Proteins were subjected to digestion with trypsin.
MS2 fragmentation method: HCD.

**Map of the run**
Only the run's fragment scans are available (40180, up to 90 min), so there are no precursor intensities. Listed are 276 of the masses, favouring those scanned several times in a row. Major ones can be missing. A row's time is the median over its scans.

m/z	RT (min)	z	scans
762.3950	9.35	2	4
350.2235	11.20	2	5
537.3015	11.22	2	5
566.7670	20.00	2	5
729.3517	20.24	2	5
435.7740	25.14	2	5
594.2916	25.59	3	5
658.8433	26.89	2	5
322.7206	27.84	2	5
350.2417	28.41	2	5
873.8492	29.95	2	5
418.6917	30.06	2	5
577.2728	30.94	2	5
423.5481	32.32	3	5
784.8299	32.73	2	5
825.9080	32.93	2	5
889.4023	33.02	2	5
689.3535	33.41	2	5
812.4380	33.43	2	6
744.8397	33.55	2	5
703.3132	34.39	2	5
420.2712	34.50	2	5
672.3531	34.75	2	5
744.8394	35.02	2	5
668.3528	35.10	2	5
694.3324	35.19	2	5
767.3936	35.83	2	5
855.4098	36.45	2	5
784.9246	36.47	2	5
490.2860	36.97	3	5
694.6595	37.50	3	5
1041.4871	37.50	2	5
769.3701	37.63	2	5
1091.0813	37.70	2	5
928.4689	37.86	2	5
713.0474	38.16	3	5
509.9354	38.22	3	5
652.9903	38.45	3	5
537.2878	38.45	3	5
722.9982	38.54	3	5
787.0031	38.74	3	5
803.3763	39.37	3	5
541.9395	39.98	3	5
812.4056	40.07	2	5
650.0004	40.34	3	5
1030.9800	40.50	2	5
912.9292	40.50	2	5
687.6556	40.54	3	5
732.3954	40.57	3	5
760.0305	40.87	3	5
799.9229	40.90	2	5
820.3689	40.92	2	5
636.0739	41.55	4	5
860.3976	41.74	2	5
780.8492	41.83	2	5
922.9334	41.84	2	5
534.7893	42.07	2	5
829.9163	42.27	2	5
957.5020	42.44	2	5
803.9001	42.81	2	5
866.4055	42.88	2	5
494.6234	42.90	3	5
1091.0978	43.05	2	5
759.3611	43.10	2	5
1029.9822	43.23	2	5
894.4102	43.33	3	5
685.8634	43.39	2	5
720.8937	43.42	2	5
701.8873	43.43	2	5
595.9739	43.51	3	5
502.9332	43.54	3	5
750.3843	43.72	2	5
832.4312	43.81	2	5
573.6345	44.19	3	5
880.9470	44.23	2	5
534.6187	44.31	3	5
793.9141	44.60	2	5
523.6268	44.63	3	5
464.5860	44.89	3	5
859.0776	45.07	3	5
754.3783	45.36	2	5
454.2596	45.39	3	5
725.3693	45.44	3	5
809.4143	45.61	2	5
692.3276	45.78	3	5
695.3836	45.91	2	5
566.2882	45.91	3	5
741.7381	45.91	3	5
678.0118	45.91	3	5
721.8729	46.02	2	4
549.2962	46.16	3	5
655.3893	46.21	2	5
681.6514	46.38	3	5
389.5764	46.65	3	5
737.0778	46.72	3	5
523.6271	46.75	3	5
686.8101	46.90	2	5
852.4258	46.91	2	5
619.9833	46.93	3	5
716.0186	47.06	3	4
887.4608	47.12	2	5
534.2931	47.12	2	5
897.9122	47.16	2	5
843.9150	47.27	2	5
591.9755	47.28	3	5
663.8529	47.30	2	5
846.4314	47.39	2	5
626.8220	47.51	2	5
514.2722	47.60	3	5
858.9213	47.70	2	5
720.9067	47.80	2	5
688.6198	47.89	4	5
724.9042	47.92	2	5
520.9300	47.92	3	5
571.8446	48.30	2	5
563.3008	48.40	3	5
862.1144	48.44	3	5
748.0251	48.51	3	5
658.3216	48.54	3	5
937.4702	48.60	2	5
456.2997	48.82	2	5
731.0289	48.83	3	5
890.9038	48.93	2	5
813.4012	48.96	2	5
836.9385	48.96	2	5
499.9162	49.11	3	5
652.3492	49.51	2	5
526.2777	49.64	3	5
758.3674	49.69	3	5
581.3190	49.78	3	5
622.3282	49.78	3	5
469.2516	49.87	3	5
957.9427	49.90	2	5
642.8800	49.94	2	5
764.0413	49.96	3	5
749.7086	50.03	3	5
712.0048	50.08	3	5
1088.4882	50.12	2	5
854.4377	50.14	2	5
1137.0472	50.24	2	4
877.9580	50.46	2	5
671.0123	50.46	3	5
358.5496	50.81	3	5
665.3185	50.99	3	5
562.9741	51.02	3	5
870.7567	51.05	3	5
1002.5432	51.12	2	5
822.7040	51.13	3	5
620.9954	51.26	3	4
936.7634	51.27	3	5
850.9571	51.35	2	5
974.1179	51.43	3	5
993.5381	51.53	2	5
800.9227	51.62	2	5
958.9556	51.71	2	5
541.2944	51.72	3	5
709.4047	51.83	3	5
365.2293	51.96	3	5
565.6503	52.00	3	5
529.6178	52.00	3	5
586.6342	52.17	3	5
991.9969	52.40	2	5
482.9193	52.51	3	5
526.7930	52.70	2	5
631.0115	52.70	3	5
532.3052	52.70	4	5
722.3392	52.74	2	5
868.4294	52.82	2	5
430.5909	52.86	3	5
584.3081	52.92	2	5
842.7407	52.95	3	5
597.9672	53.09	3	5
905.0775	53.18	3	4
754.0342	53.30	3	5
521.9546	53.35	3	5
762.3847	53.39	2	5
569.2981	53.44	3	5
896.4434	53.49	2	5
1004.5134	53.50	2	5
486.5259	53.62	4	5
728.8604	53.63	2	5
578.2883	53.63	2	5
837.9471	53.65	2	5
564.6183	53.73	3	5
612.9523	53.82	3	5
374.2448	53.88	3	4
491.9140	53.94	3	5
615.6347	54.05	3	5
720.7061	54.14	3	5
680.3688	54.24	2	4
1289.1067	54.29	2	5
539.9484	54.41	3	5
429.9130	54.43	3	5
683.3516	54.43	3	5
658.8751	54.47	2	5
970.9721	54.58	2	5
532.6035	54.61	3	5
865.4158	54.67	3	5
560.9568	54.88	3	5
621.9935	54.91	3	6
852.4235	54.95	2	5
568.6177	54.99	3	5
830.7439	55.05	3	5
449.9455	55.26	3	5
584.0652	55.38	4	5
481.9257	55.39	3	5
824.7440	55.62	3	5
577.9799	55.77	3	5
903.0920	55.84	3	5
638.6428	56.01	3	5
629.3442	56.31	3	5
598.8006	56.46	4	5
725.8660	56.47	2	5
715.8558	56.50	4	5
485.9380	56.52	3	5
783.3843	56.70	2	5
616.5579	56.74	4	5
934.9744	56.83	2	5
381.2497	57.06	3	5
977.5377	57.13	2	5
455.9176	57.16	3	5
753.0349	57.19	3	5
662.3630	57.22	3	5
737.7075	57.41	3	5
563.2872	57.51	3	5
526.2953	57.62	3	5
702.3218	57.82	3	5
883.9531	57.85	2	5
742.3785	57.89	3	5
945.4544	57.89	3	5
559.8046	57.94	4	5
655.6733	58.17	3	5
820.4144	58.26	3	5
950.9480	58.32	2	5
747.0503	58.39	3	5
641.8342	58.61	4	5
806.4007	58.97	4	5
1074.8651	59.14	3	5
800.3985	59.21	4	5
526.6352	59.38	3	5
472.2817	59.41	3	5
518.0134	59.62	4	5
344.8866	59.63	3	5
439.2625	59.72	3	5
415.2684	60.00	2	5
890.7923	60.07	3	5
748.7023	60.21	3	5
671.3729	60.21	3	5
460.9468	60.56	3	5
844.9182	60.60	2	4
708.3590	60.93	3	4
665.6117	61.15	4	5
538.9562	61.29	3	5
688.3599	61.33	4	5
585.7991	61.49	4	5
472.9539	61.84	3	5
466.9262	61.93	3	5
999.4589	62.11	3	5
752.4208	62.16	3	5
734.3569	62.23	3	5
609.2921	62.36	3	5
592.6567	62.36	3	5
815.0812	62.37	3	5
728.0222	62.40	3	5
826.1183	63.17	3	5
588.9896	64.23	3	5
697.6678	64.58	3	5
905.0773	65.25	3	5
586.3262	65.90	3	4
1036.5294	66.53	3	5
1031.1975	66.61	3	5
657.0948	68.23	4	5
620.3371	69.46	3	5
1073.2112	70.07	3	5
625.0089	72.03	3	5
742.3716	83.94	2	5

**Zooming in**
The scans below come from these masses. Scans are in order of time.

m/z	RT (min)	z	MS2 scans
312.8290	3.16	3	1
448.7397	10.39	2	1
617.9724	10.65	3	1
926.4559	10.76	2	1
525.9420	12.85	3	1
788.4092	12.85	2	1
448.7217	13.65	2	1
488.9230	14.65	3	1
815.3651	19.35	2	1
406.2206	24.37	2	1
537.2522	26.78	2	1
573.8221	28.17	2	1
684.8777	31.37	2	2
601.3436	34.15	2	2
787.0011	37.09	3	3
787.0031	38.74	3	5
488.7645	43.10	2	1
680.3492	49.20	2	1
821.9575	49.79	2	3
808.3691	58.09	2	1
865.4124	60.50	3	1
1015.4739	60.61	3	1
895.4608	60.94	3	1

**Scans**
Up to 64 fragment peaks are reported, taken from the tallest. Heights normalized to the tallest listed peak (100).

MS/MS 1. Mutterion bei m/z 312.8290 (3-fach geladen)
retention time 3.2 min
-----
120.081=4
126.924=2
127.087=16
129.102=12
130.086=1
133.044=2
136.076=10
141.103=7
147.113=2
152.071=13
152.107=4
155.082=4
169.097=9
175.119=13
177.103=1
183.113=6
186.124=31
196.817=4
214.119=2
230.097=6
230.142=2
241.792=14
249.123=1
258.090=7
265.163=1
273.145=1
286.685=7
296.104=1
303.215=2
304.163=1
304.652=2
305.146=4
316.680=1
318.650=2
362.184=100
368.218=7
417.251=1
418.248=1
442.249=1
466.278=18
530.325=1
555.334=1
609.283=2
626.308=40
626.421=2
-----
Annotation: y1 (175.119); y2 (303.215); y3 (466.278); y4 (626.308); y5²⁺ (362.184); y5³⁺ (241.792); b2 (214.119); y4-NH3 (609.283); y4-NH3²⁺ (305.146); a2 (186.124); PC(cam)-CO internal (230.097); PC(cam) internal (258.090); C(cam) immonium (133.044); Y immonium (136.076)
Ranking:
1. NVPC(cam)YKR: 0.98

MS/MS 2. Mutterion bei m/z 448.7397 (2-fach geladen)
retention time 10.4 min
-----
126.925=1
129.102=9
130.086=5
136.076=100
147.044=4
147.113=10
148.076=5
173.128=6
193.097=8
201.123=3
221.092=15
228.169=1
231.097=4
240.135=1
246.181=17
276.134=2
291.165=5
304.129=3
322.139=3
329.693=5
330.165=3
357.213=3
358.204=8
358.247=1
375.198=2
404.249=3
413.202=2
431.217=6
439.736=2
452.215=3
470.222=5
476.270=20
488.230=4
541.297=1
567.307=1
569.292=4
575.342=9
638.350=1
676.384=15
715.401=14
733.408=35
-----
Annotation: y1 (147.113); y2 (246.181); y4 (476.270); y5 (575.342); y6 (676.384); y7 (733.408); b2 (221.092); b3 (322.139); y1-H2O (129.102); y1-NH3 (130.086); y2-H2O (228.169); y3-H2O (357.213); y6-H2O²⁺ (329.693); y7-H2O (715.401); b3-H2O (304.129); a2 (193.097); prec-H2O²⁺ (439.736); TV-CO internal (173.128); TV internal (201.123); TE internal (231.097); VTE internal (330.165); Y immonium (136.076)
Ranking:
1. YGTVTEVK: 0.99

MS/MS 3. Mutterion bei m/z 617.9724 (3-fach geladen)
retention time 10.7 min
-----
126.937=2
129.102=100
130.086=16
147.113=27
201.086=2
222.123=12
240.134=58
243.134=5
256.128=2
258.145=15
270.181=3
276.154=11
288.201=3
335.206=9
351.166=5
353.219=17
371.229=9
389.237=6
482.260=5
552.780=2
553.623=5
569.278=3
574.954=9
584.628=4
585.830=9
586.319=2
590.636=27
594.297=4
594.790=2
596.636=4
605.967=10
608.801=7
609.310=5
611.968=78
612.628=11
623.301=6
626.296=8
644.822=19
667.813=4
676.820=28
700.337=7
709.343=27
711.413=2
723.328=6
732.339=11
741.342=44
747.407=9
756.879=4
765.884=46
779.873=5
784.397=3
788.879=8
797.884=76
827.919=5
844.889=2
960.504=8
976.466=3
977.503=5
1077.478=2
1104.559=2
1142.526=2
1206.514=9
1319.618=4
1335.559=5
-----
Annotation: y1 (147.113); y2 (276.154); y3 (389.237); y9 (1104.559); y9²⁺ (552.780); y10²⁺ (626.296); y11²⁺ (676.820); y12²⁺ (741.342); y13²⁺ (797.884); y14³⁺ (574.954); b2 (258.145); b3 (371.229); b11²⁺ (667.813); b12²⁺ (732.339); b13²⁺ (788.879); y1-H2O (129.102); y1-NH3 (130.086); y10-CH4SO²⁺ (594.297); y11-CH4SO²⁺ (644.822); y12-CH4SO²⁺ (709.343); y13-CH4SO²⁺ (765.884); b2-H2O (240.134); b3-H2O (353.219); b4-H2O (482.260); b12-H2O²⁺ (723.328); b13-H2O²⁺ (779.873); b14-NH3²⁺ (844.889); prec-CH4SO³⁺ (596.636); prec-H2O³⁺ (611.968); LE internal (243.134)
Ranking:
1. EKLETM(ox)ATEREELEK: 0.99

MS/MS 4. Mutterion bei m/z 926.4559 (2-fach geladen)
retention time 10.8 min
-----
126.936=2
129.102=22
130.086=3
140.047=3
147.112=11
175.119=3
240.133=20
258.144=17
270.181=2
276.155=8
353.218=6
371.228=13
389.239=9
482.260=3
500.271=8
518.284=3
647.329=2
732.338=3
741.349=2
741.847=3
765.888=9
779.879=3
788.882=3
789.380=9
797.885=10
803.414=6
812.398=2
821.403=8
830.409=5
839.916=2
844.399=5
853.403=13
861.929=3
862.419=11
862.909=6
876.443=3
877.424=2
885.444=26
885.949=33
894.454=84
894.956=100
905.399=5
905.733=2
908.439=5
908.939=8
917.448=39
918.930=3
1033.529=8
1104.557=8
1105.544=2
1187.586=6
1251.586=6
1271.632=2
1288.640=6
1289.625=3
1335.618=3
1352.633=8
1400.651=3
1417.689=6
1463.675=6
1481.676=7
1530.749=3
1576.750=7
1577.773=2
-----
Same neutral mass as scan 3, at another charge and at about the same time. Shared peaks include scan 3's b12²⁺, b13²⁺, y1, y2, y3, y9, y12²⁺ and y13²⁺.
Annotation: y1 (147.112); y2 (276.155); y3 (389.239); y4 (518.284); y5 (647.329); y6 (803.414); y8 (1033.529); y9 (1104.557); y10 (1251.586); y11 (1352.633); y12 (1481.676); y12²⁺ (741.349); y13²⁺ (797.885); y14²⁺ (861.929); b2 (258.144); b3 (371.228); b4 (500.271); b12 (1463.675); b12²⁺ (732.338); b13 (1576.750); b13²⁺ (788.882); b14²⁺ (853.403); y1-H2O (129.102); y1-NH3 (130.086); y11-CH4SO (1288.640); y11-NH3 (1335.618); y12-CH4SO (1417.689); y13-CH4SO²⁺ (765.888); y13-NH3²⁺ (789.380); b2-H2O (240.133); b3-H2O (353.218); b4-H2O (482.260); b10-H2O (1187.586); b13-H2O²⁺ (779.879); b14-H2O²⁺ (844.399); prec-CH4SO²⁺ (894.454); prec-H2O²⁺ (917.448); y12²⁺ iso1 (741.847); prec-CH4SO²⁺ iso1 (894.956)
Ranking:
1. EKLETM(ox)ATEREELEK: 0.99

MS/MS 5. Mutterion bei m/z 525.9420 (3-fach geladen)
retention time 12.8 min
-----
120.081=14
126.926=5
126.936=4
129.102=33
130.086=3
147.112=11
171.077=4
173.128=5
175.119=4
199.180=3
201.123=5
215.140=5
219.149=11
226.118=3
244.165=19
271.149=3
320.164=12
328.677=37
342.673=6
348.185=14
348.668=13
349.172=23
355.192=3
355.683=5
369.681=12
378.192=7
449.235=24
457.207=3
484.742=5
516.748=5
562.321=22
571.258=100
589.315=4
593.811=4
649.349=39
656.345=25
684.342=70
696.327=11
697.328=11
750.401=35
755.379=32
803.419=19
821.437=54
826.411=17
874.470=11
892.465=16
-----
Annotation: y1 (147.112); y3 (348.185); y4 (449.235); y5 (562.321); y6 (649.349); y7 (750.401); y8 (821.437); y9 (892.465); b2 (271.149); b4 (457.207); b5 (571.258); b6 (684.342); b6²⁺ (342.673); b7 (755.379); b7²⁺ (378.192); b8 (826.411); y1-H2O (129.102); y1-NH3 (130.086); y8-H2O (803.419); y9-H2O (874.470); b7-NH3²⁺ (369.681); a6 (656.345); SL-CO internal (173.128); SL internal (201.123); LT internal (215.140)
Ranking:
1. NRGENIAATSLTNSK: 0.99

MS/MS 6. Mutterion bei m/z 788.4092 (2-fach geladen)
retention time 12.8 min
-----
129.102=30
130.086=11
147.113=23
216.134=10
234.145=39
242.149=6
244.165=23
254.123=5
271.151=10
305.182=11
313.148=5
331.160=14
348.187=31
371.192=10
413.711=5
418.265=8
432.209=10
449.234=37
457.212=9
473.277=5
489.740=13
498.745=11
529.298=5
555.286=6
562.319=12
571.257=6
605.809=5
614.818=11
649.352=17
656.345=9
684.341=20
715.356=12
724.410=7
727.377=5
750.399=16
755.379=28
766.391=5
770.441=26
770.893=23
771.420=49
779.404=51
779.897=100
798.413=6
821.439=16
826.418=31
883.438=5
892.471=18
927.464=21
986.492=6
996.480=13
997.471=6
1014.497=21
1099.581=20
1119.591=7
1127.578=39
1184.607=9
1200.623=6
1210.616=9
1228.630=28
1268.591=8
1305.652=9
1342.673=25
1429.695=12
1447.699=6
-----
The same neutral mass as scan 5, at another charge and at about the same time. Shared peaks include that scan's y1, y3, y4, y5, y6, y7, y8 and y9.
Annotation: y1 (147.113); y2 (234.145); y3 (348.187); y4 (449.234); y5 (562.319); y6 (649.352); y7 (750.399); y8 (821.439); y9 (892.471); y11 (1119.591); y13 (1305.652); b2 (271.151); b4 (457.212); b5 (571.257); b6 (684.341); b7 (755.379); b8 (826.418); b8²⁺ (413.711); b9 (927.464); b10 (1014.497); b11 (1127.578); b12 (1228.630); b12²⁺ (614.818); b13 (1342.673); b14 (1429.695); b14²⁺ (715.356); y1-H2O (129.102); y1-NH3 (130.086); y2-H2O (216.134); y3-NH3 (331.160); y4-NH3 (432.209); b2-NH3 (254.123); b10-H2O (996.480); b10-NH3 (997.471); b10-H2O²⁺ (498.745); b11-H2O²⁺ (555.286); b12-H2O (1210.616); b12-H2O²⁺ (605.809); a6 (656.345); a11 (1099.581); prec-H2O²⁺ (779.404); prec-NH3²⁺ (779.897)
Ranking:
1. NRGENIAATSLTNSK: 0.99

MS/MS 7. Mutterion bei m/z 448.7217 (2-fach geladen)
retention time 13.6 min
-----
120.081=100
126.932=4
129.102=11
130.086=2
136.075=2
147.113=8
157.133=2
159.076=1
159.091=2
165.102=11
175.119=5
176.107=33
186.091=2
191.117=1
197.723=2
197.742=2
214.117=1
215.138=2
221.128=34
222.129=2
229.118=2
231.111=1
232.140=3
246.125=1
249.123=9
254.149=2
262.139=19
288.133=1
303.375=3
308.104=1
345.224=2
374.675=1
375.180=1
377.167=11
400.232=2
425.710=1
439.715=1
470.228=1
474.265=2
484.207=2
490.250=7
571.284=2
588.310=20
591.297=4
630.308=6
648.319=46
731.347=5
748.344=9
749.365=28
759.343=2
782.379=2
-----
Annotation: y1 (147.113); y2 (262.139); y3 (377.167); y4 (490.250); y5 (591.297); y6 (648.319); y7 (749.365); b2 (249.123); y1-H2O (129.102); y1-NH3 (130.086); y6-H2O (630.308); b2-H2O (231.111); b3-H2O (288.133); a2 (221.128); prec-H2O²⁺ (439.715); TG internal (159.076); TL internal (215.138); LD internal (229.118); F immonium (120.081)
Ranking:
1. FTGTLDDK: 0.99

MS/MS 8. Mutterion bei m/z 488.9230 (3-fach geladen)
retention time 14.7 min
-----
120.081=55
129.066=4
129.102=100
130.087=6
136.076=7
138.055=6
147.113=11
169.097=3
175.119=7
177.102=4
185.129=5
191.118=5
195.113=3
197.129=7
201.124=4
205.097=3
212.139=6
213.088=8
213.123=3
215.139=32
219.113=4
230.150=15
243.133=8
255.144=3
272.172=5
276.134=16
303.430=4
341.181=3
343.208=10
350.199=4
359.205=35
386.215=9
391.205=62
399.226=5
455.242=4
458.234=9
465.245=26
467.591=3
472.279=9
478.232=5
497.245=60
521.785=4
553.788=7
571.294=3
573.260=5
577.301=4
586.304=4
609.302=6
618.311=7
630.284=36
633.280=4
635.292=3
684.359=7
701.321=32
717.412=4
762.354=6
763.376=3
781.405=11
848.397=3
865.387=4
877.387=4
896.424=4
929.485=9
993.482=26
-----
Annotation: y1 (147.113); y4 (478.232); y6 (781.405); y6²⁺ (391.205); y7 (896.424); y8 (993.482); y8²⁺ (497.245); y9²⁺ (553.788); y10²⁺ (618.311); y11³⁺ (455.242); b2 (230.150); b4 (472.279); b6 (684.359); b10²⁺ (586.304); y1-H2O (129.102); y1-NH3 (130.087); y6-CH4SO²⁺ (359.205); y8-CH4SO (929.485); y8-CH4SO²⁺ (465.245); y9-CH4SO²⁺ (521.785); y10-H2O²⁺ (609.302); b2-H2O (212.139); b2-NH3 (213.123); b3-H2O (341.181); b10-H2O²⁺ (577.301); prec-CH4SO³⁺ (467.591); PD internal (213.088); EI-CO internal (215.139); EI internal (243.133); F immonium (120.081)
Ranking:
1. TKEIPDFRPSM(ox)K: 0.99

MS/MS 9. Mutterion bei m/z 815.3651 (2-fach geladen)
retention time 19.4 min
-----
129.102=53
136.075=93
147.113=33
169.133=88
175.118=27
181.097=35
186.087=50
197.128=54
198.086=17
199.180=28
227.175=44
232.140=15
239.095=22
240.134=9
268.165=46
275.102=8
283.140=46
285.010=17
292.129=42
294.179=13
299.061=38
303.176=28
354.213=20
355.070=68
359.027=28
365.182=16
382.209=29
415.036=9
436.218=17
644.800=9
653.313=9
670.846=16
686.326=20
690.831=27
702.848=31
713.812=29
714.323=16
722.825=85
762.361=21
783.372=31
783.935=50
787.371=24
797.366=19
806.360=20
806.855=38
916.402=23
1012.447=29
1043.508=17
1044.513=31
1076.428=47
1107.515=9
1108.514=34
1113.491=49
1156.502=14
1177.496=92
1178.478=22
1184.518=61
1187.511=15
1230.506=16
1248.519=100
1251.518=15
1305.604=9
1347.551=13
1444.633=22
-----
Annotation: y1 (147.113); y2 (294.179); y6 (686.326); y7 (787.371); y8 (916.402); y9 (1076.428); y10 (1177.496); y11 (1248.519); y13 (1444.633); y13²⁺ (722.825); b2 (186.087); b3 (283.140); b4 (382.209); b7 (714.323); b11 (1178.478); y1-H2O (129.102); y10-CH4SO (1113.491); y11-CH4SO (1184.518); y11-H2O (1230.506); y13-H2O²⁺ (713.812); b4-NH3 (365.182); b5-NH3 (436.218); a4 (354.213); prec-H2O²⁺ (806.360); prec-NH3²⁺ (806.855); PVA internal (268.165)
Ranking:
1. ANPVATC(cam)ETSM(ox)GTFK: 0.99

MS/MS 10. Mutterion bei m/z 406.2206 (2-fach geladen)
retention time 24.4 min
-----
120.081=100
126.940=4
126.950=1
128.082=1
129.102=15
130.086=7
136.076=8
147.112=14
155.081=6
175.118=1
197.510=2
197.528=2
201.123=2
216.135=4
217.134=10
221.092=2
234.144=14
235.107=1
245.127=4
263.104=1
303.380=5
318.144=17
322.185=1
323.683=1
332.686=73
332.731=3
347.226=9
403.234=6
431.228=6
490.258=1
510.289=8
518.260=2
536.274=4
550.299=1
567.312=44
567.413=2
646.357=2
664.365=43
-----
Annotation: y1 (147.112); y2 (234.144); y3 (347.226); y4 (510.289); y5 (567.312); y6 (664.365); y6²⁺ (332.686); b2 (245.127); y1-H2O (129.102); y1-NH3 (130.086); y2-H2O (216.135); y6-H2O (646.357); y6-H2O²⁺ (323.683); a2 (217.134); PG internal (155.081); LS internal (201.123); GY internal (221.092); PGY internal (318.144); PGYL internal (431.228); PGYLS internal (518.260); F immonium (120.081); Y immonium (136.076)
Ranking:
1. FPGYLSK: 0.99

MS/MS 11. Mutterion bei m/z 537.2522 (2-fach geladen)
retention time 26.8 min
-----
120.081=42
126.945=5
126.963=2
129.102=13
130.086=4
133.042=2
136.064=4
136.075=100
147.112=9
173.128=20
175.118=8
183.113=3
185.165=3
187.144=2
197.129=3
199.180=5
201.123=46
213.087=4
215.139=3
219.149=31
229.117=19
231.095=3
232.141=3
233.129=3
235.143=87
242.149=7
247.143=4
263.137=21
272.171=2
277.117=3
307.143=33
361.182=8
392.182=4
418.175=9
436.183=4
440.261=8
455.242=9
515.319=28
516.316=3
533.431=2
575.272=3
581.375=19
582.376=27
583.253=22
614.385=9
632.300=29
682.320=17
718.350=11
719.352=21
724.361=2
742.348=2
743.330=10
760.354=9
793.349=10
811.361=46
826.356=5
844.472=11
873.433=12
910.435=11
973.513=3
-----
Annotation: y1 (147.112); y2 (307.143); y3 (436.183); y4 (583.253); y5 (682.320); y6 (811.361); y7 (910.435); b2 (263.137); b3 (392.182); y1-H2O (129.102); y1-NH3 (130.086); y3-H2O (418.175); y6-H2O (793.349); a2 (235.143); VF-CO internal (219.149); VF internal (247.143); FE internal (277.117); F immonium (120.081); C(cam) immonium (133.042); Y immonium (136.075)
Ranking:
1. YVEVFEC(cam)K: 0.99
Further peaks fit a co-eluting peptide: VETEVPGLTK, charge 2, m/z 536.80; its peaks: b2 (229.117); y5 (515.319); y6 (614.385); y8 (844.472); y9 (973.513)

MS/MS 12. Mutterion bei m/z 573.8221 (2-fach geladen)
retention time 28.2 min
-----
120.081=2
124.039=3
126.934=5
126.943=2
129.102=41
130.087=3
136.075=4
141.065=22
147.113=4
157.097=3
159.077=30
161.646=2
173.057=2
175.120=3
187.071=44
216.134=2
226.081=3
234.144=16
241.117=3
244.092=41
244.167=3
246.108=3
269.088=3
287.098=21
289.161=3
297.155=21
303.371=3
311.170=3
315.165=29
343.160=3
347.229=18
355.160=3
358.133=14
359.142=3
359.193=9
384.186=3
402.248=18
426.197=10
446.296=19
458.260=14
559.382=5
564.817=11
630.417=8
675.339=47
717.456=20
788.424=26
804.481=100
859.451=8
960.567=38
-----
Annotation: y1 (147.113); y2 (234.144); y3 (347.229); y4 (446.296); y5 (559.382); y6 (630.417); y7 (717.456); y8 (804.481); y10 (960.567); b2 (187.071); b3 (244.092); b4 (343.160); y1-H2O (129.102); y1-NH3 (130.087); y2-H2O (216.134); b3-H2O (226.081); a2 (159.077); a4 (315.165); prec-H2O²⁺ (564.817); GV internal (157.097); SSA internal (246.108); SSAI internal (359.193)
Ranking:
1. GEGVSSAIVLSK: 0.99

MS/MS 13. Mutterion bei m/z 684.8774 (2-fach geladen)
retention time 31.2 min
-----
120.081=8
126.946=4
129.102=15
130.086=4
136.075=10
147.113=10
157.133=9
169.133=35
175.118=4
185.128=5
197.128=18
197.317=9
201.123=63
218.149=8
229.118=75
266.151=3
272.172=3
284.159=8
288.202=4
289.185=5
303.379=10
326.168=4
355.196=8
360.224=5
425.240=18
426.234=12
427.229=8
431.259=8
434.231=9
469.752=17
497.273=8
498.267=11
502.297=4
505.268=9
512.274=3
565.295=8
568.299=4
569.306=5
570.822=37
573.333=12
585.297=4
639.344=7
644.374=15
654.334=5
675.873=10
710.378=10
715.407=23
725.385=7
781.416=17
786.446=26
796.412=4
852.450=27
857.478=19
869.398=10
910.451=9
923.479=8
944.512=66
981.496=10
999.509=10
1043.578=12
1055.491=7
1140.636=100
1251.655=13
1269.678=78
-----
Annotation: no ion series assigned
Ranking: unassigned

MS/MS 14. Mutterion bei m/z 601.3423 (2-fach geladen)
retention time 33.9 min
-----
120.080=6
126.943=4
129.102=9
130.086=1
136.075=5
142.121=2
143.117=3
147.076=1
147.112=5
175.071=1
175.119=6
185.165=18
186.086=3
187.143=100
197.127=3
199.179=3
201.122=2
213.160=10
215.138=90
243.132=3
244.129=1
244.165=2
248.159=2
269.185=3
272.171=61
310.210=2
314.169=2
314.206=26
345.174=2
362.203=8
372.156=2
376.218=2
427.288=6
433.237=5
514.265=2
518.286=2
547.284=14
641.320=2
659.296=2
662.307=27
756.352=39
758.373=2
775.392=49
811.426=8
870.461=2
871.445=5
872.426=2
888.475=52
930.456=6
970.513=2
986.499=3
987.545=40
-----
Annotation: y1 (147.112); y2 (248.159); y3 (362.203); y4 (433.237); y5 (547.284); y6 (662.307); y7 (775.392); y8 (888.475); y9 (987.545); b2 (215.138); b3 (314.206); b4 (427.288); y1-H2O (129.102); y1-NH3 (130.086); y3-NH3 (345.174); y8-H2O (870.461); y8-NH3 (871.445); y9-NH3 (970.513); b2-H2O (197.127); a2 (187.143); LV-CO internal (185.165); NA internal (186.086); LV internal (213.160)
Ranking:
1. TLVLLDNANTK: 0.99

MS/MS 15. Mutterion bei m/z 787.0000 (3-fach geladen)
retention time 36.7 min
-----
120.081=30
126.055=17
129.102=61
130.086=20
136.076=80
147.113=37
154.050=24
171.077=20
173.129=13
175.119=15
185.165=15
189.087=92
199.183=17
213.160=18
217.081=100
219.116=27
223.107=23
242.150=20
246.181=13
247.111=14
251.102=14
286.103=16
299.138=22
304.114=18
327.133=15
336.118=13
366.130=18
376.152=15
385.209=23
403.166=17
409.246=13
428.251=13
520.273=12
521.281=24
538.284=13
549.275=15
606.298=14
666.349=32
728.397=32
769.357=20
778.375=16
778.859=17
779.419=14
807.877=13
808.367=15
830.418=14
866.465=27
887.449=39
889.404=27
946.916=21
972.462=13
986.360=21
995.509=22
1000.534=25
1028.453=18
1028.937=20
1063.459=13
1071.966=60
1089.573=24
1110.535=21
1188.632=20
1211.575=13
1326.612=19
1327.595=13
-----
Annotation: y1 (147.113); y2 (246.181); y3 (409.246); y4 (538.284); y5 (666.349); y7 (866.465); y8 (995.509); y9 (1110.535); y10 (1211.575); y10²⁺ (606.298); y11 (1326.612); y13²⁺ (807.877); y14²⁺ (889.404); y15²⁺ (946.916); y16²⁺ (1028.453); y17²⁺ (1071.966); b2 (217.081); b3 (304.114); y1-H2O (129.102); y1-NH3 (130.086); y4-H2O (520.273); y17-NH3²⁺ (1063.459); b3-H2O (286.103); a2 (189.087); SY-CO internal (223.107); IQ internal (242.150); SY internal (251.102); SYD internal (366.130); Y immonium (136.076)
Ranking:
1. SESYDYC(cam)KDTDESIQEYVK: 0.99

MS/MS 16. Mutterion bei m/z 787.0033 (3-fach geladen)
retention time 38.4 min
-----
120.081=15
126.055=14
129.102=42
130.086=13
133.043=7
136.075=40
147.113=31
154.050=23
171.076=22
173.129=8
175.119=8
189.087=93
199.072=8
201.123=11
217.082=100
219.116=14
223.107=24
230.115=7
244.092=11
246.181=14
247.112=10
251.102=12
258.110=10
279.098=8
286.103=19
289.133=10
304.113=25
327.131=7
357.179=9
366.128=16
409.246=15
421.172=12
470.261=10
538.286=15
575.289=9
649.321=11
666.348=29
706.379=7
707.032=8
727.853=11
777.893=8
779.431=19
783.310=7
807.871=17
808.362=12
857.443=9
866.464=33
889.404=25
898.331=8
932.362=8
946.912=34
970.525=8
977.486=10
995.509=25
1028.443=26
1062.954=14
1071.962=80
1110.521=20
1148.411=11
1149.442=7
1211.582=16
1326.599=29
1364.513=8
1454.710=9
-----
The same precursor as scan 15, but 2 min later. The peaks in common include scan 15's y9, y10, y11, y13²⁺, y14²⁺, y15²⁺, y16²⁺ and y17²⁺.
Annotation: y1 (147.113); y2 (246.181); y3 (409.246); y4 (538.286); y5 (666.348); y6 (779.431); y7 (866.464); y8 (995.509); y9 (1110.521); y10 (1211.582); y11 (1326.599); y12 (1454.710); y12²⁺ (727.853); y13²⁺ (807.871); y14²⁺ (889.404); y15²⁺ (946.912); y16²⁺ (1028.443); y17²⁺ (1071.962); b2 (217.082); b3 (304.113); b9 (1148.411); b11 (1364.513); y1-H2O (129.102); y1-NH3 (130.086); y5-NH3 (649.321); y8-H2O (977.486); y17-H2O²⁺ (1062.954); b2-H2O (199.072); b3-H2O (286.103); a2 (189.087); SI-CO internal (173.129); SI internal (201.123); SY-CO internal (223.107); QE-CO internal (230.115); SY internal (251.102); QE internal (258.110); YD internal (279.098); C(cam)K internal (289.133); SYD internal (366.128); QEY internal (421.172); C(cam) immonium (133.043); Y immonium (136.075)
Ranking:
1. SESYDYC(cam)KDTDESIQEYVK: 0.99

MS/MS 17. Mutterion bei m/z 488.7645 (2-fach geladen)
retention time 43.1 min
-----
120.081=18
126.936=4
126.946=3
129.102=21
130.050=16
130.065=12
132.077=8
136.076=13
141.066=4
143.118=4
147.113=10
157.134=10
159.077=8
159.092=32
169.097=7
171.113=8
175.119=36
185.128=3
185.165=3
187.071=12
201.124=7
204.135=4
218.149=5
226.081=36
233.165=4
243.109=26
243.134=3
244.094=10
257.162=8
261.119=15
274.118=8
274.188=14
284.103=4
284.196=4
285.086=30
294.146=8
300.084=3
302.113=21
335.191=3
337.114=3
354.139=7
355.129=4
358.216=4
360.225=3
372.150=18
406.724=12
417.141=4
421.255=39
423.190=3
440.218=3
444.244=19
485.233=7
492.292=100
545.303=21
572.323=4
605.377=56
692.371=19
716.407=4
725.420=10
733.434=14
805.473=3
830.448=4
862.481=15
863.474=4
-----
Annotation: y1 (175.119); y4 (492.292); y5 (605.377); y6 (733.434); b2 (244.094); b3 (372.150); b4 (485.233); y6-NH3 (716.407); y7-H2O (830.448); b2-H2O (226.081); b3-H2O (354.139); b3-NH3 (355.129); F immonium (120.081)
Ranking:
1. QDQIFGLR: 0.95

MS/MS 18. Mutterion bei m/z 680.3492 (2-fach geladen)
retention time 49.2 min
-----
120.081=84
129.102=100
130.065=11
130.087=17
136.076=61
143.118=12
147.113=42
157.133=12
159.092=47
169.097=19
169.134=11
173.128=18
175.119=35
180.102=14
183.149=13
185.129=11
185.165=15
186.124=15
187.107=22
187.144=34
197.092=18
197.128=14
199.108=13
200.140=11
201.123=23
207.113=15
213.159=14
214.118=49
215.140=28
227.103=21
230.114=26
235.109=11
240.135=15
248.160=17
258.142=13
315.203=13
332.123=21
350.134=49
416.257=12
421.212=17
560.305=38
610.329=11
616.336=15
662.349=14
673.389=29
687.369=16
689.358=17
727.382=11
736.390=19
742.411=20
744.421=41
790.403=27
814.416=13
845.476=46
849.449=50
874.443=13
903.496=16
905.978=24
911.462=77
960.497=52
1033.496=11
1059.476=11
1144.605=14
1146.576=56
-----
Annotation: y1 (147.113); y5 (560.305); y6 (673.389); y7 (744.421); y8 (845.476); y9 (960.497); y10 (1146.576); b2 (214.118); y1-H2O (129.102); y1-NH3 (130.087); y2-H2O (258.142); b2-NH3 (197.092); a2 (186.124); W immonium (159.092)
Ranking:
1. VNWDTALGNIEK: 0.99

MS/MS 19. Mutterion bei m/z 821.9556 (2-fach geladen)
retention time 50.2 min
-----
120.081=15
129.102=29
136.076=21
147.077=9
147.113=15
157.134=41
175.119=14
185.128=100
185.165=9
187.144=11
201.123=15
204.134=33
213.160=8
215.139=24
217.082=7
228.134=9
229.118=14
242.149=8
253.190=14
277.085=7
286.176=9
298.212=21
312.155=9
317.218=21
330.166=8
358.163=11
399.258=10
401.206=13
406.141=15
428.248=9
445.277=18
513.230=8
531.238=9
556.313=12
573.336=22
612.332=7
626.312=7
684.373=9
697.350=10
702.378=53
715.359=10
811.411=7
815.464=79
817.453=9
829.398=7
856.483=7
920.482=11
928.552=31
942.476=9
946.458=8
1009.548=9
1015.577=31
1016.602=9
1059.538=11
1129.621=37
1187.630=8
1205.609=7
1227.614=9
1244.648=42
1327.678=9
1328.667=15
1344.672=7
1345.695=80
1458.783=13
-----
Annotation: y1 (147.113); y2 (204.134); y3 (317.218); y4 (445.277); y5 (573.336); y6 (702.378); y7 (815.464); y8 (928.552); y9 (1015.577); y10 (1129.621); y11 (1244.648); y12 (1345.695); y13 (1458.783); b2 (185.128); b3 (298.212); b4 (399.258); b7 (715.359); y1-H2O (129.102); y4-NH3 (428.248); y5-NH3 (556.313); y6-H2O (684.373); y11-NH3 (1227.614); y12-H2O (1327.678); y12-NH3 (1328.667); b7-H2O (697.350); a2 (157.134); IT-CO internal (187.144); SI internal (201.123); IT internal (215.139); TD internal (217.082); QL internal (242.149); AIT internal (286.176); ITD-H2O internal (312.155); ITD internal (330.166); AITD internal (401.206)
Ranking:
1. IAITDNSIIEQQLGK: 0.99

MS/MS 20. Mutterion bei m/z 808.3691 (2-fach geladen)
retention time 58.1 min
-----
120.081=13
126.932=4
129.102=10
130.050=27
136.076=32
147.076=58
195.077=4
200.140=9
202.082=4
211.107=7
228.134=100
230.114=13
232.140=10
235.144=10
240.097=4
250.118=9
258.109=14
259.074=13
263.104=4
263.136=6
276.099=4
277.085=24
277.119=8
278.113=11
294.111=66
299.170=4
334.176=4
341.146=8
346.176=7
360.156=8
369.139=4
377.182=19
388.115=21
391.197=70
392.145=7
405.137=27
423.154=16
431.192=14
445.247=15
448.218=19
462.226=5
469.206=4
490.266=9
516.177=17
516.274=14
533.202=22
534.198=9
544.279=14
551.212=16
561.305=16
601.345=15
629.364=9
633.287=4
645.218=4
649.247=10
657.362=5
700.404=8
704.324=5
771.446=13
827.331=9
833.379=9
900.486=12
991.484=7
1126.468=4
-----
Annotation: y1 (147.076); y2 (294.111); y3 (423.154); y4 (551.212); y6 (827.331); y9 (1126.468); b2 (228.134); b3 (391.197); b4 (490.266); b5 (561.305); y1-NH3 (130.050); y2-CH4SO (230.114); y2-H2O (276.099); y2-NH3 (277.085); y4-H2O (533.202); b2-NH3 (211.107); b5-NH3 (544.279); b6-NH3 (657.362); a2 (200.140); YV-CO internal (235.144); EQ-H2O internal (240.097); NY-CO internal (250.118); EQ internal (258.109); DF internal (263.104); YV internal (263.136); FE internal (277.119); NY internal (278.113); YVA internal (334.176); NYV internal (377.182); DFE internal (392.145); NYVA internal (448.218); F immonium (120.081); Y immonium (136.076)
Ranking:
1. LNYVALDFEQEM(ox)Q: 0.99

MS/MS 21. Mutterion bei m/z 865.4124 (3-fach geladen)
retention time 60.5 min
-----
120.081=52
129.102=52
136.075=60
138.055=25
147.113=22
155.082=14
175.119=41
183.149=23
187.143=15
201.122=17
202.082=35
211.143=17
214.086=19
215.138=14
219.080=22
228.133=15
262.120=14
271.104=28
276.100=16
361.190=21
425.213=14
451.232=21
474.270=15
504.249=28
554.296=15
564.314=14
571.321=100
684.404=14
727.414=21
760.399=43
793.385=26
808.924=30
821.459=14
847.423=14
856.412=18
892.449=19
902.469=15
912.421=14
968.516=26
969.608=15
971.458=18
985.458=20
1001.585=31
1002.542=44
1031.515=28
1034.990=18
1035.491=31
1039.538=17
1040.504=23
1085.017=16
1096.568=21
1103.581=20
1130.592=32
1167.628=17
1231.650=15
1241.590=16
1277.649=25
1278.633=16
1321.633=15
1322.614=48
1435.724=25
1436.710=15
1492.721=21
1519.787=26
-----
Annotation: no ion series assigned
Ranking: unknown

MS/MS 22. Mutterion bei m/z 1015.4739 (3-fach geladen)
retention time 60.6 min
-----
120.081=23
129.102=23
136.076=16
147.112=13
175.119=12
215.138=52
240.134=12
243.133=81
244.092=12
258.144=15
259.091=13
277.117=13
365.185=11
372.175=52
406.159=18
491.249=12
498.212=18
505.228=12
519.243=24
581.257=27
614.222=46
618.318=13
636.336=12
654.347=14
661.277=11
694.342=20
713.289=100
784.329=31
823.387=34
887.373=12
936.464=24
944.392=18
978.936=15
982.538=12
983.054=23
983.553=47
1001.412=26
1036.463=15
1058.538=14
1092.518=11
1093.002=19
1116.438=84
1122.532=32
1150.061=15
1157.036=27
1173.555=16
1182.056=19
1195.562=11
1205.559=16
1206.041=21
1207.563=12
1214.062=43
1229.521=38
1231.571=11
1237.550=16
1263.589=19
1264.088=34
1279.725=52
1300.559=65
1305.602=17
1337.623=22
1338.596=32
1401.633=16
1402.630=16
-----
Annotation: y1 (147.112); y3 (365.185); y5 (581.257); y6 (694.342); y7 (823.387); y8 (936.464); y10 (1122.532); y11 (1237.550); y17²⁺ (978.936); y18²⁺ (1036.463); y19²⁺ (1093.002); y21²⁺ (1157.036); y22²⁺ (1214.062); y23²⁺ (1263.589); y25²⁺ (1401.633); b2 (243.133); b3 (372.175); b4 (519.243); b5 (618.318); y1-H2O (129.102); y10-CH4SO (1058.538); y11-CH4SO (1173.555); y22-CH4SO²⁺ (1182.056); b12-NH3 (1305.602); a2 (215.138); a4 (491.249); EEF internal (406.159); EEFV internal (505.228); F immonium (120.081); y23²⁺ iso1 (1264.088)
Ranking:
1. IEEFVNGALDSFDKNQDGEIELSEM(ox)AK: 0.99

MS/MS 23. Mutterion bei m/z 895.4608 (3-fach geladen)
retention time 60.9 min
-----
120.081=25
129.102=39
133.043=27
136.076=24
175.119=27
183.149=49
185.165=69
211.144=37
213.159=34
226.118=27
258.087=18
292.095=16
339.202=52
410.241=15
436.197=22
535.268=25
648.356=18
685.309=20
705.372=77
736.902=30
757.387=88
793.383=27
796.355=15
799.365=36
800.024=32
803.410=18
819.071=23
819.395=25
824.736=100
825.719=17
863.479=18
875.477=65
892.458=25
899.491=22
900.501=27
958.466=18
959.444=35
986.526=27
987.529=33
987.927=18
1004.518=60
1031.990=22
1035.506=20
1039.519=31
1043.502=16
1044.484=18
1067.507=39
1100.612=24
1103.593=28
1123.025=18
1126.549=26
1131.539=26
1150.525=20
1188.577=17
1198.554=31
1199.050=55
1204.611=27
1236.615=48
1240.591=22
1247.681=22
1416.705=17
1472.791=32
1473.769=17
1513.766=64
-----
Annotation: y1 (175.119); y3 (436.197); y4 (535.268); y5 (648.356); y6 (705.372); y8 (875.477); y9 (1004.518); y10 (1103.593); y13 (1416.705); y14 (1513.766); y14²⁺ (757.387); y17²⁺ (958.466); y18²⁺ (1031.990); y19²⁺ (1067.507); y20²⁺ (1131.539); y22²⁺ (1236.615); y22³⁺ (824.736); b2 (213.159); b9 (1043.502); y19-CH4SO²⁺ (1035.506); y20-NH3²⁺ (1123.025); y22-CH4SO²⁺ (1204.611); a2 (185.165); LP-CO internal (183.149); LP internal (211.144); PLQ internal (339.202); PLQA internal (410.241); C(cam) immonium (133.043)
Ranking:
1. VLPLQAM(ox)C(cam)NKPPSEVEGLGLVTC(cam)R: 0.99

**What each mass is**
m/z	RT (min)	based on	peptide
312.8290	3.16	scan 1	NVPC(cam)YKR
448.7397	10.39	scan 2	YGTVTEVK
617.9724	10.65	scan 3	EKLETM(ox)ATEREELEK
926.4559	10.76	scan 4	EKLETM(ox)ATEREELEK
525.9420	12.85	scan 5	NRGENIAATSLTNSK
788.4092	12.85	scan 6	NRGENIAATSLTNSK
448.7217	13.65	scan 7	FTGTLDDK
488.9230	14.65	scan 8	TKEIPDFRPSM(ox)K
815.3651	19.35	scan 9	ANPVATC(cam)ETSM(ox)GTFK
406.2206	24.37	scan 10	FPGYLSK
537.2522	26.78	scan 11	YVEVFEC(cam)K
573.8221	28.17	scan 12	GEGVSSAIVLSK
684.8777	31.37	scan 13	no label
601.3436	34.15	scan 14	TLVLLDNANTK
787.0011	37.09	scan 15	SESYDYC(cam)KDTDESIQEYVK
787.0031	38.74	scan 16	SESYDYC(cam)KDTDESIQEYVK
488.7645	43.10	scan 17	QDQIFGLR
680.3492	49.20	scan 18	VNWDTALGNIEK
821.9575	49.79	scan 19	IAITDNSIIEQQLGK
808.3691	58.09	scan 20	LNYVALDFEQEM(ox)Q
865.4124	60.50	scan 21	no label
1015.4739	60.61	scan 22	IEEFVNGALDSFDKNQDGEIELSEM(ox)AK
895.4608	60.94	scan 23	VLPLQAM(ox)C(cam)NKPPSEVEGLGLVTC(cam)R